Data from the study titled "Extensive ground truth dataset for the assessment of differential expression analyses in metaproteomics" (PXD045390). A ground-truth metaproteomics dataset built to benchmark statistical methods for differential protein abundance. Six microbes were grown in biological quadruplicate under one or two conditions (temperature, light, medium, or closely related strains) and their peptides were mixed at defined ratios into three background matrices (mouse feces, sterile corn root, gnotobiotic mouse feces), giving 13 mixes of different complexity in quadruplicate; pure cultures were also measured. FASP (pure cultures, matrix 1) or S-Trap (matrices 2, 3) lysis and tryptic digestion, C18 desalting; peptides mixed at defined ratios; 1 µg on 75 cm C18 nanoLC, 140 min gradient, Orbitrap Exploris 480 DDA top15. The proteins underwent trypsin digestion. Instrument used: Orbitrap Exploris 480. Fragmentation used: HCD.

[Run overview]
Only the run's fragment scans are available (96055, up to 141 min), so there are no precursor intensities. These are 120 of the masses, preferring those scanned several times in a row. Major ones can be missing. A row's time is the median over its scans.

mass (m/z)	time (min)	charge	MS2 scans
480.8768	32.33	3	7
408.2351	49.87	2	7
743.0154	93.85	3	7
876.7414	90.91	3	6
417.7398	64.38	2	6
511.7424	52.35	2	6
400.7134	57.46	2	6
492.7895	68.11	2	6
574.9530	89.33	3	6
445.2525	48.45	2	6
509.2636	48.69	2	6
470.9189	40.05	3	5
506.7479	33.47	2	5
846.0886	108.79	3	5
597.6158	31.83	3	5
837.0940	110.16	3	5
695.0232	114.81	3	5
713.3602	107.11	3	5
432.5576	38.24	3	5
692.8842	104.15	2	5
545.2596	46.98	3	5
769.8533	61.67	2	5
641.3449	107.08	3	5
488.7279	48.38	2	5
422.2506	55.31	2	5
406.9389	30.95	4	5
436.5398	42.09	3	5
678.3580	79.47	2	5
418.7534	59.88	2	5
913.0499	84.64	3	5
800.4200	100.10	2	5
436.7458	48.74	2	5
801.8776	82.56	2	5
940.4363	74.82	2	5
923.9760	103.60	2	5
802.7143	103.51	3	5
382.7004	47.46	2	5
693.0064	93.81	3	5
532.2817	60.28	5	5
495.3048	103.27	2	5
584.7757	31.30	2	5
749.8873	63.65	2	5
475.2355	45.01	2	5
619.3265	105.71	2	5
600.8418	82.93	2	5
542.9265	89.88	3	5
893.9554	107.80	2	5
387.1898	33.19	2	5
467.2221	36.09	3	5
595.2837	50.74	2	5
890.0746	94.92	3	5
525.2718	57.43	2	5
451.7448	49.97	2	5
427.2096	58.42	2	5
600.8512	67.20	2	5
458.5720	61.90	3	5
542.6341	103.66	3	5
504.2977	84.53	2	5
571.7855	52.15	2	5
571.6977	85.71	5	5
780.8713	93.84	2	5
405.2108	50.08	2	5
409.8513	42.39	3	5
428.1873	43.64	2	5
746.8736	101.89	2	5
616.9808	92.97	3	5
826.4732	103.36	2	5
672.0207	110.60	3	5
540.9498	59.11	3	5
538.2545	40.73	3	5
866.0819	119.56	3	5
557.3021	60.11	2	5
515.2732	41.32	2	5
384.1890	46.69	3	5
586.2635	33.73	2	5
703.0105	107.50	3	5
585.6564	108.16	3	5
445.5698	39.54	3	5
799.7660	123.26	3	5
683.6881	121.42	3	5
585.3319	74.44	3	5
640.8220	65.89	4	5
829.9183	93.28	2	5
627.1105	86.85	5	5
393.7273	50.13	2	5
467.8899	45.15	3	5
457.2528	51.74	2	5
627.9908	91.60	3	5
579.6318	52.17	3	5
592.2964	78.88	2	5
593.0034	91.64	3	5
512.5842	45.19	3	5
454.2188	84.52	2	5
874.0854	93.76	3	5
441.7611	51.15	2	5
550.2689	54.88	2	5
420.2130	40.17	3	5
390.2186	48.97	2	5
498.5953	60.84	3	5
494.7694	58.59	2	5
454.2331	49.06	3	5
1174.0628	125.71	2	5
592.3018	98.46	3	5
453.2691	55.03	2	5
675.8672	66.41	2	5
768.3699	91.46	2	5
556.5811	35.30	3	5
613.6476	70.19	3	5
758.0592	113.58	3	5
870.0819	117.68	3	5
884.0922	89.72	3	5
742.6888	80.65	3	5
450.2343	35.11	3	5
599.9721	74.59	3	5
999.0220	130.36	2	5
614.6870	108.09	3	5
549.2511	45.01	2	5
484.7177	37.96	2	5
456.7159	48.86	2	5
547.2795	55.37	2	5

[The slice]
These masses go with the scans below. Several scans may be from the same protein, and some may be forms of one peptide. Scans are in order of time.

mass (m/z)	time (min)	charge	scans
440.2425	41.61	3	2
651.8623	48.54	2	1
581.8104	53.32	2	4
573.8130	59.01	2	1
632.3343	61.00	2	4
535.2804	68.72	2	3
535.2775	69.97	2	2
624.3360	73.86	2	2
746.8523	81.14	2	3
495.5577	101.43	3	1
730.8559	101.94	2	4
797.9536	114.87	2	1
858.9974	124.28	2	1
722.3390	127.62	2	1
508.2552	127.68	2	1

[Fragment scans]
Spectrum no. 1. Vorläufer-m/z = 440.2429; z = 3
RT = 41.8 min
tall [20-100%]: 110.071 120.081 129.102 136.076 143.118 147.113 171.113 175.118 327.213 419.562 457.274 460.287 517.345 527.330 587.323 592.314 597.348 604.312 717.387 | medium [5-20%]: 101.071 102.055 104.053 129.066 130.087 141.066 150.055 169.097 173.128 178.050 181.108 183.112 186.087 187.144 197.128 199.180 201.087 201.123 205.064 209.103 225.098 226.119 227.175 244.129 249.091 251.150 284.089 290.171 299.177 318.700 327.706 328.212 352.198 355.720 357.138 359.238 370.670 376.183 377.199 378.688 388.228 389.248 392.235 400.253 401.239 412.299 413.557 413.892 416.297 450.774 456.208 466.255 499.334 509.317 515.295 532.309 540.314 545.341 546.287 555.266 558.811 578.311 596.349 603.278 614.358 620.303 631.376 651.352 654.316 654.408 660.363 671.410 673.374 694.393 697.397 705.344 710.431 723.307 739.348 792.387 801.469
Peak annotations:
Imm-M 104.053
b2-NH3++ 120.081
y1-H2O 129.102
y1-NH3 130.087
y1 147.113
b3 327.213
y4 400.253
y5 457.274
a5 499.334
b5-H2O 509.317
b5 527.330
y6-CH4SO 540.314
b6-H2O 596.349
y6 604.312
b6 614.358
b7-H2O 697.397
y8 792.387
Best candidate: RVAISSTM[Oxidation]GPGVK
Certainty: very high
Other candidates: -
Looks chimeric with: AVLHTALR, charge 2, m/z 440.77; its peaks: b2 171.113, y1 175.118, y3 359.238, y4 460.287, y5 597.348, y6 710.431

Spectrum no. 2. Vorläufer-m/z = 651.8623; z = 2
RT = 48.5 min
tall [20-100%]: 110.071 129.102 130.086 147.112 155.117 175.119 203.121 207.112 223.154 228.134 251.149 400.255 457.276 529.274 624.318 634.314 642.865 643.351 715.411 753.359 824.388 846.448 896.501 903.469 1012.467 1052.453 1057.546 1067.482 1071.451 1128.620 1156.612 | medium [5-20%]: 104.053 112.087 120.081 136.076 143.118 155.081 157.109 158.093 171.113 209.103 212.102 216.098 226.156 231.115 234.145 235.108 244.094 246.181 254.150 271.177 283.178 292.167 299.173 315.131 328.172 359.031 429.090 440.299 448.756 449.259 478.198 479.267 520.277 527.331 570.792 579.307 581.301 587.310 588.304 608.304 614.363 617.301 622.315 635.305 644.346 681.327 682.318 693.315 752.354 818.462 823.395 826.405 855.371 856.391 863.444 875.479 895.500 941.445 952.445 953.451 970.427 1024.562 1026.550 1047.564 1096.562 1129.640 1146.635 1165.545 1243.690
Against scan 1, the neutral mass is about 16.00 Da lighter. Recurring here: that scan's b5, b6, y1, y4 and y5.
Peak annotations:
Imm-M 104.053
Imm-R-NH3 112.087
y1-H2O 129.102
y1-NH3 130.086
y1 147.112
GPG internal 212.102
y2 246.181
PGV internal 254.150
b6-NH3++ 299.173
y4 400.255
b4 440.299
y5 457.276
b11-H2O++ 520.277
b5 527.331
b11++ 529.274
b6 614.363
p-H2O++ 642.865
p-NH3++ 643.351
b7 715.411
b8 846.448
a9 875.479
b9 903.469
b11 1057.546
y12-H2O 1128.620
b12 1156.612
Best candidate: RVAISSTMGPGVK
Certainty: very high
Other candidates: -

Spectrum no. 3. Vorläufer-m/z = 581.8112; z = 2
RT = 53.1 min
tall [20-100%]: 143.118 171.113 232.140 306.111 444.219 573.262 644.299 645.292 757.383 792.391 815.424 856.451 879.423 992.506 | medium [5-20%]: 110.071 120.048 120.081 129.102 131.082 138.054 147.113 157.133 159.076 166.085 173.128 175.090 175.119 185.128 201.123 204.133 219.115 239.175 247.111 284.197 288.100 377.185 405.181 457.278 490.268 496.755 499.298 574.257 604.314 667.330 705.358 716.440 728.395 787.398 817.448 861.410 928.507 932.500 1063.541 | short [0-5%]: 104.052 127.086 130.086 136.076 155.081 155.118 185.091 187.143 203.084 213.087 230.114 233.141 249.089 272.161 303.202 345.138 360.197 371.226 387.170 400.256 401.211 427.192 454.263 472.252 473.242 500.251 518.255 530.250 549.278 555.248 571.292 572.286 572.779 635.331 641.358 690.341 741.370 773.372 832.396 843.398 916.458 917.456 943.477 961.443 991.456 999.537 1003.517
Relative to scan 1, the neutral mass is about 156.10 Da lighter. The peaks in common include that scan's y1, y4, y5, y6 and y8. Moved by the same mass: that scan's b3 to 171.113 (b2 here), b5 to 371.226 (b4 here).
Peak annotations:
Imm-M 104.052
y1-H2O 129.102
y1-NH3 130.086
a2 143.118
y1 147.113
b2 171.113
AIS internal 272.161
b3 284.197
y3 303.202
b4 371.226
y4 400.256
y5 457.278
y10++ 496.755
y6 604.314
y7-CH4SO 641.358
y7 705.358
y8-CH4SO 728.395
y8 792.391
y9-CH4SO 815.424
y9-H2O 861.410
y9 879.423
y10-CH4SO 928.507
y10 992.506
y11 1063.541
Best candidate: VAISSTM[Oxidation]GPGVK
Certainty: very high
Other candidates: -
Looks chimeric with: GTM[Oxidation]VLAEPDGR, charge 2, m/z 581.28; its peaks: b2 159.076, y1 175.119, y2 232.140, b3 306.111, b4 405.181, y4 444.219, y5 573.262, y6 644.299, y7 757.383, y8 856.451

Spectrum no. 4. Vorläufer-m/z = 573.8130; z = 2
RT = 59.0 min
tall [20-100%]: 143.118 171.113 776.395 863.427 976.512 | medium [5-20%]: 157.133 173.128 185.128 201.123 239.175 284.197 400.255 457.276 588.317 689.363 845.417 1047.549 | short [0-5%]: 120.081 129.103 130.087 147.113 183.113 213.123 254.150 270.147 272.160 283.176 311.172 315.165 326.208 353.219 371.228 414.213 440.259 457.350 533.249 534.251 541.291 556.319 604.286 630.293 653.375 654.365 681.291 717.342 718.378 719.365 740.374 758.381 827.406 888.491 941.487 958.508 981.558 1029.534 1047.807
Against scan 3, this peptide measures about 16.00 Da lighter. Shared peaks include scan 3's b2, b3, b4, y1, y4 and y5. Moved by the same mass: that scan's y6 to 588.317, y7 to 689.363, y8 to 776.395, y9 to 863.427, y10 to 976.512.
Peak annotations:
y1-H2O 129.103
y1-NH3 130.087
a2 143.118
y1 147.113
AI-CO internal 157.133
b2 171.113
IS-CO internal 173.128
IS-H2O internal 183.113
AI internal 185.128
IS internal 201.123
PGV internal 254.150
AIS internal 272.160
b3 284.197
GPGV internal 311.172
b4-H2O 353.219
b4 371.228
y4 400.255
y5 457.276
y6 588.317
y7 689.363
y8-H2O 758.381
y8 776.395
y9-H2O 845.417
y9 863.427
y10-H2O 958.508
y10 976.512
y11-H2O 1029.534
y11 1047.549
Best candidate: VAISSTMGPGVK
Certainty: very high
Other candidates: -

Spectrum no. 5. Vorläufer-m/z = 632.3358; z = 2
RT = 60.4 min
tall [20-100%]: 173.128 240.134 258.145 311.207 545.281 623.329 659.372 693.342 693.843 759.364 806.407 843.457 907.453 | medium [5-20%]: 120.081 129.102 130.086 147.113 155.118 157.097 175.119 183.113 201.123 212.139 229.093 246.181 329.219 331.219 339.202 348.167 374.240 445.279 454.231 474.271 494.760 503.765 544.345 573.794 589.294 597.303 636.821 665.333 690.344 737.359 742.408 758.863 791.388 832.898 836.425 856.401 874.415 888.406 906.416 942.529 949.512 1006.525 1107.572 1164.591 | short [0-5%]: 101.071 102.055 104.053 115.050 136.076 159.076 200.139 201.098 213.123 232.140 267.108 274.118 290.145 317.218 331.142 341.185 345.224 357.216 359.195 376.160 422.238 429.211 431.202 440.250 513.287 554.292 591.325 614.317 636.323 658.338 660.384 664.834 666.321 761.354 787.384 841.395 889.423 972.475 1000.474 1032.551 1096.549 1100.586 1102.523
Peak annotations:
Imm-M 104.053
a2 129.102
y1-NH3 130.086
y1 147.113
b2 157.097
GT internal 159.076
TV-CO internal 173.128
TV-H2O internal 183.113
TV internal 201.123
b3-H2O 240.134
y2 246.181
b3 258.145
y3 317.218
a4 329.219
b4-H2O 339.202
b4 357.216
GTVT internal 359.195
y4 374.240
b5-H2O 440.250
y5 445.279
y9++ 454.231
y10-H2O++ 494.760
y10++ 503.765
y6 544.345
y11-H2O++ 545.281
y11++ 554.292
y12-H2O++ 573.794
p-H2O++ 623.329
y7 659.372
y8-CH4SO 742.408
y8 806.407
y9-CH4SO 843.457
y9 907.453
y10-CH4SO 942.529
b11-H2O 1000.474
y10 1006.525
y11 1107.572
y12 1164.591
Best candidate: VGTVTM[Oxidation]DVAGAVK
Certainty: very high
Other candidates: -
Looks chimeric with: KLATEDESIDTTDEIGR, charge 3, m/z 631.64; its peaks: y1 175.119, y2 232.140, y3 345.224, y4 474.271, y5 589.294, b6 658.338, y6 690.344, b7 787.384, y7 791.388, b8 874.415, y8 906.416, b10 1102.523

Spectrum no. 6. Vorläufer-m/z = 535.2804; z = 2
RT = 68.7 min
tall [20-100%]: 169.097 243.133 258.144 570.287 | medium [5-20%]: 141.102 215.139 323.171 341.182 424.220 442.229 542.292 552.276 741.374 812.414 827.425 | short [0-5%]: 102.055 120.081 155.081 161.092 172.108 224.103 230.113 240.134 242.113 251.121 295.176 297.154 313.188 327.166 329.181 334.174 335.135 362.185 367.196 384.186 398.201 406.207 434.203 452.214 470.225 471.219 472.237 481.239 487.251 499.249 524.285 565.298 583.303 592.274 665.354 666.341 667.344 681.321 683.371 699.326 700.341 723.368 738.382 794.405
Peak annotations:
Imm-E 102.055
AP-CO internal 141.102
PG internal 155.081
y2 161.092
AP internal 169.097
a2 215.139
PGS-H2O internal 224.103
TGA internal 230.113
y3-H2O 240.134
PGS internal 242.113
b2 243.133
y3 258.144
GAPA internal 297.154
TGAP internal 327.166
y4 329.181
PGSV internal 341.182
PGSVT internal 442.229
y6 487.251
PGSVTG internal 499.249
b6-H2O 565.298
b6 583.303
b7-H2O 666.341
b8-H2O 723.368
b8 741.374
b9-H2O 794.405
b9 812.414
y10 827.425
Best candidate: IEPGSVTGAPAA
Certainty: high
Other candidates: -

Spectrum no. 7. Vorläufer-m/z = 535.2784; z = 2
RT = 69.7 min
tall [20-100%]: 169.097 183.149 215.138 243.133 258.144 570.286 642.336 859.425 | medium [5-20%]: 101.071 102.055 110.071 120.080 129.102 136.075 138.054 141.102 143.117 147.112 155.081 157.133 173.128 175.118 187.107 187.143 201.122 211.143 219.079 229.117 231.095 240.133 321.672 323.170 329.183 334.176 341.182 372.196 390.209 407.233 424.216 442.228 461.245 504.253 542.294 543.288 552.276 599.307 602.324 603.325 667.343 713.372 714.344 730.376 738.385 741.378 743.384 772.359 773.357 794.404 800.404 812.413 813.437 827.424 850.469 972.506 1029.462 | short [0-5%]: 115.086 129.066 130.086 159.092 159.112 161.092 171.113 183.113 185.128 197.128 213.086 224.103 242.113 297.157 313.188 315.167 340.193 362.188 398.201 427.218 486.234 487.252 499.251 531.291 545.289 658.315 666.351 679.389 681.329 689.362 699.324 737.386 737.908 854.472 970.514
The same precursor as scan 6. Recurring here: that scan's b2, b8, b9, y2, y3, y4, y6 and y10.
Peak annotations:
Imm-E 102.055
y2 161.092
a2 215.138
PGS-H2O internal 224.103
y3-H2O 240.133
PGS internal 242.113
b2 243.133
y3 258.144
GAPA internal 297.157
y4 329.183
b3 340.193
PGSV internal 341.182
PGSVT internal 442.228
y6 487.252
PGSVTG internal 499.251
b7-H2O 666.351
y9 730.376
b8 741.378
b9-H2O 794.404
b9 812.413
y10 827.424
Best candidate: IEPGSVTGAPAA
Certainty: very high
Other candidates: -
Looks chimeric with: VGISAPPC[Carbamidomethyl]LR, charge 2, m/z 535.30; its peaks: y1 175.118, y4 545.289, y5 642.336, y6 713.372, y7 800.404, y9 970.514

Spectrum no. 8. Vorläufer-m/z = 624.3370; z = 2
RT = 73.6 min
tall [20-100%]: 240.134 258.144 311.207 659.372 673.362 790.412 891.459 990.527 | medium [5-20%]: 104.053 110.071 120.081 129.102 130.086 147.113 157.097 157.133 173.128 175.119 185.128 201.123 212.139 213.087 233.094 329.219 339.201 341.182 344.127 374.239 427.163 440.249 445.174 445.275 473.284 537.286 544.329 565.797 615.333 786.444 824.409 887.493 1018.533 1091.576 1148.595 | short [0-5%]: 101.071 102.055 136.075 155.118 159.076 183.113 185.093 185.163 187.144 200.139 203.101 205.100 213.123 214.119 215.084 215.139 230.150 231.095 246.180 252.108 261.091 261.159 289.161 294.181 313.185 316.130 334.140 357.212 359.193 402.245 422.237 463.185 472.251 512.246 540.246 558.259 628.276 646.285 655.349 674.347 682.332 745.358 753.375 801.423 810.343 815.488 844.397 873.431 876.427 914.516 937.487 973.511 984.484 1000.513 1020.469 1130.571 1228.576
Compared with scan 5, the neutral mass is about 16.00 Da lighter. Shared peaks include that scan's b2, b3, b4, y1, y2, y4, y5 and y7. Moved by the same mass: scan 5's y8 to 790.412, y9 to 891.459, y10 to 990.527, y11 to 1091.576, y12 to 1148.595.
Peak annotations:
Imm-M 104.053
a2 129.102
y1-NH3 130.086
y1 147.113
b2 157.097
GT internal 159.076
TV-CO internal 173.128
TV-H2O internal 183.113
TV internal 201.123
TM-CO internal 205.100
TM-H2O internal 215.084
a3 230.150
TM internal 233.094
b3-H2O 240.134
y2 246.180
b3 258.144
a4 329.219
b4-H2O 339.201
b4 357.212
GTVT internal 359.193
y4 374.239
b5-H2O 440.249
y5 445.275
y11-H2O++ 537.286
y12-H2O++ 565.797
p-H2O++ 615.333
y7 659.372
y8 790.412
y9 891.459
b11-H2O 984.484
y10 990.527
y11 1091.576
y12 1148.595
Best candidate: VGTVTMDVAGAVK
Certainty: very high
Other candidates: -
Looks chimeric with: ETMTIEAAINR, charge 2, m/z 624.82; its peaks: y1 175.119, b2 231.095, y2 289.161, y3 402.245, b4 463.185, y4 473.284, y6 673.362, y7 786.444, y8 887.493, y9 1018.533

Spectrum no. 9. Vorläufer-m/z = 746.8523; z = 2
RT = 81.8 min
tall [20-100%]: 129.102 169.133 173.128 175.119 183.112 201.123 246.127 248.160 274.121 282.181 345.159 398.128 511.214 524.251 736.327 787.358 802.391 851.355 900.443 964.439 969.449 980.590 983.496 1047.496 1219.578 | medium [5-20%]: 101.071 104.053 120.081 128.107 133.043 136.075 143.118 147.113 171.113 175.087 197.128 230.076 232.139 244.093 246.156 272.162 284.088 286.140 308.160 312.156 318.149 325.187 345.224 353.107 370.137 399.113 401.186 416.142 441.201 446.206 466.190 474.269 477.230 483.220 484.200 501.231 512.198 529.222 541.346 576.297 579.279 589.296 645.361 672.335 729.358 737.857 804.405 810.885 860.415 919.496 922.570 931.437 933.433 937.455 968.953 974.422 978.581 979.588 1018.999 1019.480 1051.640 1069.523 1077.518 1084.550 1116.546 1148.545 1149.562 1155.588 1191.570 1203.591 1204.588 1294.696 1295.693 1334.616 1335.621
Peak annotations:
Imm-M 104.053
a1 133.043
y1 175.119
y2 232.139
a2 246.127
b2 274.121
b3 345.159
b4 446.206
y9++ 524.251
y5 541.346
y9-CH4SO 983.496
y9 1047.496
y10-CH4SO 1084.550
y10 1148.545
y11-CH4SO 1155.588
y11 1219.578
Best candidate: C[Carbamidomethyl]IATPDM[Oxidation]M[Oxidation]PLVGR
Certainty: very high
Other candidates: -
Looks chimeric with: EGDNLLDM[Oxidation]DEVAR, charge 2, m/z 746.84; its peaks: y2 246.156, y3 345.224, b4 416.142, y4 474.269, b5 529.222, y5 589.296, y6 736.327, y7 851.355, y8 964.439, y9 1077.518, y10 1191.570

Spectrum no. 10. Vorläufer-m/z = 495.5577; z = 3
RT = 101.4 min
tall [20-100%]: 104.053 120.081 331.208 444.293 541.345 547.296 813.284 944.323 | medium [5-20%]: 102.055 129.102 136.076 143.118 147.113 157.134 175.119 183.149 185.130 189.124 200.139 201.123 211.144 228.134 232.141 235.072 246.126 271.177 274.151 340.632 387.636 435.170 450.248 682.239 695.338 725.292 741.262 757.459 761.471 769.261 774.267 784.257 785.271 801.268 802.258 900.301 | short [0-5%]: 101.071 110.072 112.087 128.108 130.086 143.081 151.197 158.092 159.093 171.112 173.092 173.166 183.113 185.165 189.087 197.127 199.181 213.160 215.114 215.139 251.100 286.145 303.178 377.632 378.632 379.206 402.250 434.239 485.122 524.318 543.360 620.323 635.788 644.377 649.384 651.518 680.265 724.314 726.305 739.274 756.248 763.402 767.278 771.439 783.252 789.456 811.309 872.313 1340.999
Relative to scan 9, this peptide measures about 8.04 Da lighter. The peaks in common include scan 9's y1, y2 and y5.
Peak annotations:
Imm-M 104.053
Imm-R-NH3 112.087
IA-CO internal 157.134
y1-NH3 158.092
AT internal 173.092
y1 175.119
PL-CO internal 183.149
IA internal 185.130
LV-CO internal 185.165
PL internal 211.144
LV internal 213.160
y2-NH3 215.114
y2 232.141
a2 246.126
y5++ 271.177
y3 331.208
y4 444.293
y5-NH3 524.318
y5 541.345
b6 682.239
b7 813.284
b8 944.323
Best candidate: C[Carbamidomethyl]IATPDMMPLVGR plus an aluminium ion in place of three protons (+23.958 Da), site not determined
Certainty: high
Other candidates: -

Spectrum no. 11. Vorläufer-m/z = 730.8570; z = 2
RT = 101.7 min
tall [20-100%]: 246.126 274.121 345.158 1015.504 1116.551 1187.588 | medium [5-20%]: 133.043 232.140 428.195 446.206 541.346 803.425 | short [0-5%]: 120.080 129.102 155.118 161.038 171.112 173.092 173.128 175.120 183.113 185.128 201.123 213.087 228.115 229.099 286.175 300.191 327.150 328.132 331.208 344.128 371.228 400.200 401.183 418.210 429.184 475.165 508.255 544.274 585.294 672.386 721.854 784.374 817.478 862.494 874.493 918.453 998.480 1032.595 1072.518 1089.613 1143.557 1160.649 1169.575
Against scan 10, this peptide measures about 23.95 Da lighter. Recurring here: that scan's y1, y2, y3 and y5.
Peak annotations:
a1 133.043
AT internal 173.092
y1 175.120
IA internal 185.128
PD internal 213.087
MP internal 229.099
y2 232.140
a2 246.126
b2 274.121
IAT internal 286.175
b3-H2O 327.150
y3 331.208
PDM internal 344.128
b3 345.158
a4 418.210
b4-H2O 428.195
b4 446.206
PDMM internal 475.165
y9++ 508.255
y5 541.346
y11-H2O++ 585.294
y6 672.386
p-H2O++ 721.854
y7 803.425
y8 918.453
y9-NH3 998.480
y9 1015.504
y10 1116.551
y11-H2O 1169.575
y11 1187.588
Best candidate: C[Carbamidomethyl]IATPDMMPLVGR
Certainty: very high
Other candidates: -
Looks chimeric with: SLVAGGIAETTSLLK, charge 2, m/z 730.42; its peaks: b2 201.123, b3 300.191, b4 371.228, y10 1032.595, y11 1089.613, y12 1160.649

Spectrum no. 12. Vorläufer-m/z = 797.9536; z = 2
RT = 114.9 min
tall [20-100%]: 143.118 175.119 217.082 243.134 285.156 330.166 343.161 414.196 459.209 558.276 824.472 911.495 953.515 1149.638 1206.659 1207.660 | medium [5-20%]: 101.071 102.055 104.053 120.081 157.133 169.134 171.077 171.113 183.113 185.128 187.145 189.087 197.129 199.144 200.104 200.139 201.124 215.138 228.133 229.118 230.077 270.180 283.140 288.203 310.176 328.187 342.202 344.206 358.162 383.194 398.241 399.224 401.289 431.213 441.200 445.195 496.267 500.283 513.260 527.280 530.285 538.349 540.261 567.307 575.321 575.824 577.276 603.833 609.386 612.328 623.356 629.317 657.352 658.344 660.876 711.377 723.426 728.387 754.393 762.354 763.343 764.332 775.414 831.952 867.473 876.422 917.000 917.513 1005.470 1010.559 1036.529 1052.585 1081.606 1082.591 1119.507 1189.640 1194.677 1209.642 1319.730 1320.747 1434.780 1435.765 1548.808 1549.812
Peak annotations:
a1 101.071
y1 175.119
b2 200.104
b4-NH3 383.194
b5-NH3 496.267
y4 500.283
b6-NH3 567.307
y6 711.377
y7 824.472
y8 911.495
y9 1010.559
y10 1081.606
y11 1194.677
Best candidate: QASLLAVSLPNPIDR as its M+1 isotope
Certainty: high
Other candidates: -

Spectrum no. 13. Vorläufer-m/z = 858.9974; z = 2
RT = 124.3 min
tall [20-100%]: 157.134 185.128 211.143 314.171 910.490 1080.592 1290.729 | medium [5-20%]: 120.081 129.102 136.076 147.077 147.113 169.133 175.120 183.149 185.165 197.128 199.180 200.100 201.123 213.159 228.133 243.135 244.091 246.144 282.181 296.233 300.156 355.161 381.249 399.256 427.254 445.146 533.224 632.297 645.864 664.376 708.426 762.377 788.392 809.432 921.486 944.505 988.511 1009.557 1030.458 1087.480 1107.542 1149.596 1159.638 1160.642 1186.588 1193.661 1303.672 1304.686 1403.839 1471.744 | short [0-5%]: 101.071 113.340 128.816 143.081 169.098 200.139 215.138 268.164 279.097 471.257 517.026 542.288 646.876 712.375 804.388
Peak annotations:
Imm-F 120.081
y1-H2O 129.102
y1 147.113
a2 157.134
LP-CO internal 183.149
b2 185.128
VL-CO internal 185.165
VT internal 201.123
LP internal 211.143
VL internal 213.159
LE-CO internal 215.138
LE internal 243.135
PLA internal 282.181
b3 314.171
PLAV internal 381.249
b4 427.254
y12++ 645.864
b7 708.426
y7 809.432
y8 910.490
y9 1009.557
y10 1080.592
y11 1193.661
y12 1290.729
Best candidate: ALELPLAVTTDFVLSK
Certainty: very high
Other candidates: -

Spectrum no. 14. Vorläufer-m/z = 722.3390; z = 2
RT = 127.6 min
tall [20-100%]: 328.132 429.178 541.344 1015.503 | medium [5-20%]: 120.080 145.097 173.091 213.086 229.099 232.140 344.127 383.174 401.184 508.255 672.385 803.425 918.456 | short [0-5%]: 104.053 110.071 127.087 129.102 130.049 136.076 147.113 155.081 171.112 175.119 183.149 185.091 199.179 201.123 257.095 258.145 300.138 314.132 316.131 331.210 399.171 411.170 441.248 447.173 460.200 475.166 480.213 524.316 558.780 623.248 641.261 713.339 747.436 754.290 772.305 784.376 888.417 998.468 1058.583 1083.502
Compared with scan 11, this peptide measures about 17.04 Da lighter. The peaks in common include that scan's y2, y3, y5, y6, y7, y8, y9 and y9++. Moved by the same mass: that scan's b3 to 328.132, b4 to 429.178.
Peak annotations:
Imm-M 104.053
AT-CO internal 145.097
AT-H2O internal 155.081
AT internal 173.091
y1 175.119
PD-CO internal 185.091
PD internal 213.086
a2 229.099
y2 232.140
b2 257.095
a3 300.138
TPD internal 314.132
b3 328.132
y3 331.210
PDM internal 344.127
a4 401.184
b4-H2O 411.170
b4 429.178
PDMM internal 475.166
y9++ 508.255
y5-NH3 524.316
y5 541.344
y10++ 558.780
b6-H2O 623.248
b6 641.261
y6 672.385
p-H2O++ 713.339
b7-H2O 754.290
b7 772.305
y7 803.425
y8 918.456
y9-NH3 998.468
y9 1015.503
Best candidate: C[Pyro-carbamidomethyl]IATPDMMPLVGR
Certainty: moderate
Other candidates: -

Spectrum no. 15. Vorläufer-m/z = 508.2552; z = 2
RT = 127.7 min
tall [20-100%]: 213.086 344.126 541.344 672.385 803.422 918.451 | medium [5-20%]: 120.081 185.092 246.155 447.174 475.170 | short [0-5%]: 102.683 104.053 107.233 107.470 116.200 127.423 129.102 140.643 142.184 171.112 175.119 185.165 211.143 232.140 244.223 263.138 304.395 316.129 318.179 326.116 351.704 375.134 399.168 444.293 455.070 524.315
Against scan 11, the neutral mass is about 445.20 Da lighter. Shared peaks include scan 11's y1, y2, y5, y6, y7 and y8.
Peak annotations:
Imm-M 104.053
y1 175.119
a2 185.092
PL internal 211.143
b2 213.086
y2 232.140
a3 316.129
b3-H2O 326.116
b3 344.126
y4 444.293
a4 447.174
b4 475.170
y5-NH3 524.315
y5 541.344
y6 672.385
y7 803.422
y8 918.451
Best candidate: PDMMPLVGR
Certainty: very high
Other candidates: -

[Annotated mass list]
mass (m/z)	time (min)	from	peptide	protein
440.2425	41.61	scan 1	RVAISSTM[Oxidation]GPGVK	rplA
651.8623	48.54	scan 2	RVAISSTMGPGVK	rplA
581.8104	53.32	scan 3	VAISSTM[Oxidation]GPGVK	rplA
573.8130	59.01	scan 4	VAISSTMGPGVK	rplA
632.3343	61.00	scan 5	VGTVTM[Oxidation]DVAGAVK	rplA
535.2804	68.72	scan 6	IEPGSVTGAPAA	rplA
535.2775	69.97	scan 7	IEPGSVTGAPAA	rplA
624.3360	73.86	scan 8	VGTVTMDVAGAVK	rplA
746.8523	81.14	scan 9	C[Carbamidomethyl]IATPDM[Oxidation]M[Oxidation]PLVGR	rplA
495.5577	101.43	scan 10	C[Carbamidomethyl]IATPDMMPLVGR, carrying an aluminium ion in place of three protons (+23.958 Da) at an undetermined site	rplA
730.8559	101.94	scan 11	C[Carbamidomethyl]IATPDMMPLVGR	rplA
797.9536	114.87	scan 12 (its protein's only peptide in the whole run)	QASLLAVSLPNPIDR as its M+1 isotope	mtgA (rests on one peptide)
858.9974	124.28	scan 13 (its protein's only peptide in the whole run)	ALELPLAVTTDFVLSK	mtgA (rests on one peptide)
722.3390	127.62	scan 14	C[Pyro-carbamidomethyl]IATPDMMPLVGR (uncertain)	rplA, if the peptide is right
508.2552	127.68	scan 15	PDMMPLVGR	rplA

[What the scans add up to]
- Scans 1, 2, 3, 4, 5, 6, 7, 8, 9, 10, 11 and 15: 6 peptides of Large ribosomal subunit protein uL1 (rplA, Q1MIF3, Rhizobium johnstonii). These scans cover residues 112-124, 140-152 and 209-233 of its 233 residues. Scan 14 may belong here too.
- Scans 12 and 13: 2 peptides of Biosynthetic peptidoglycan transglycosylase (mtgA, Q1MAC8, Rhizobium johnstonii). These scans cover residues 145-160 and 199-213 of its 245 residues.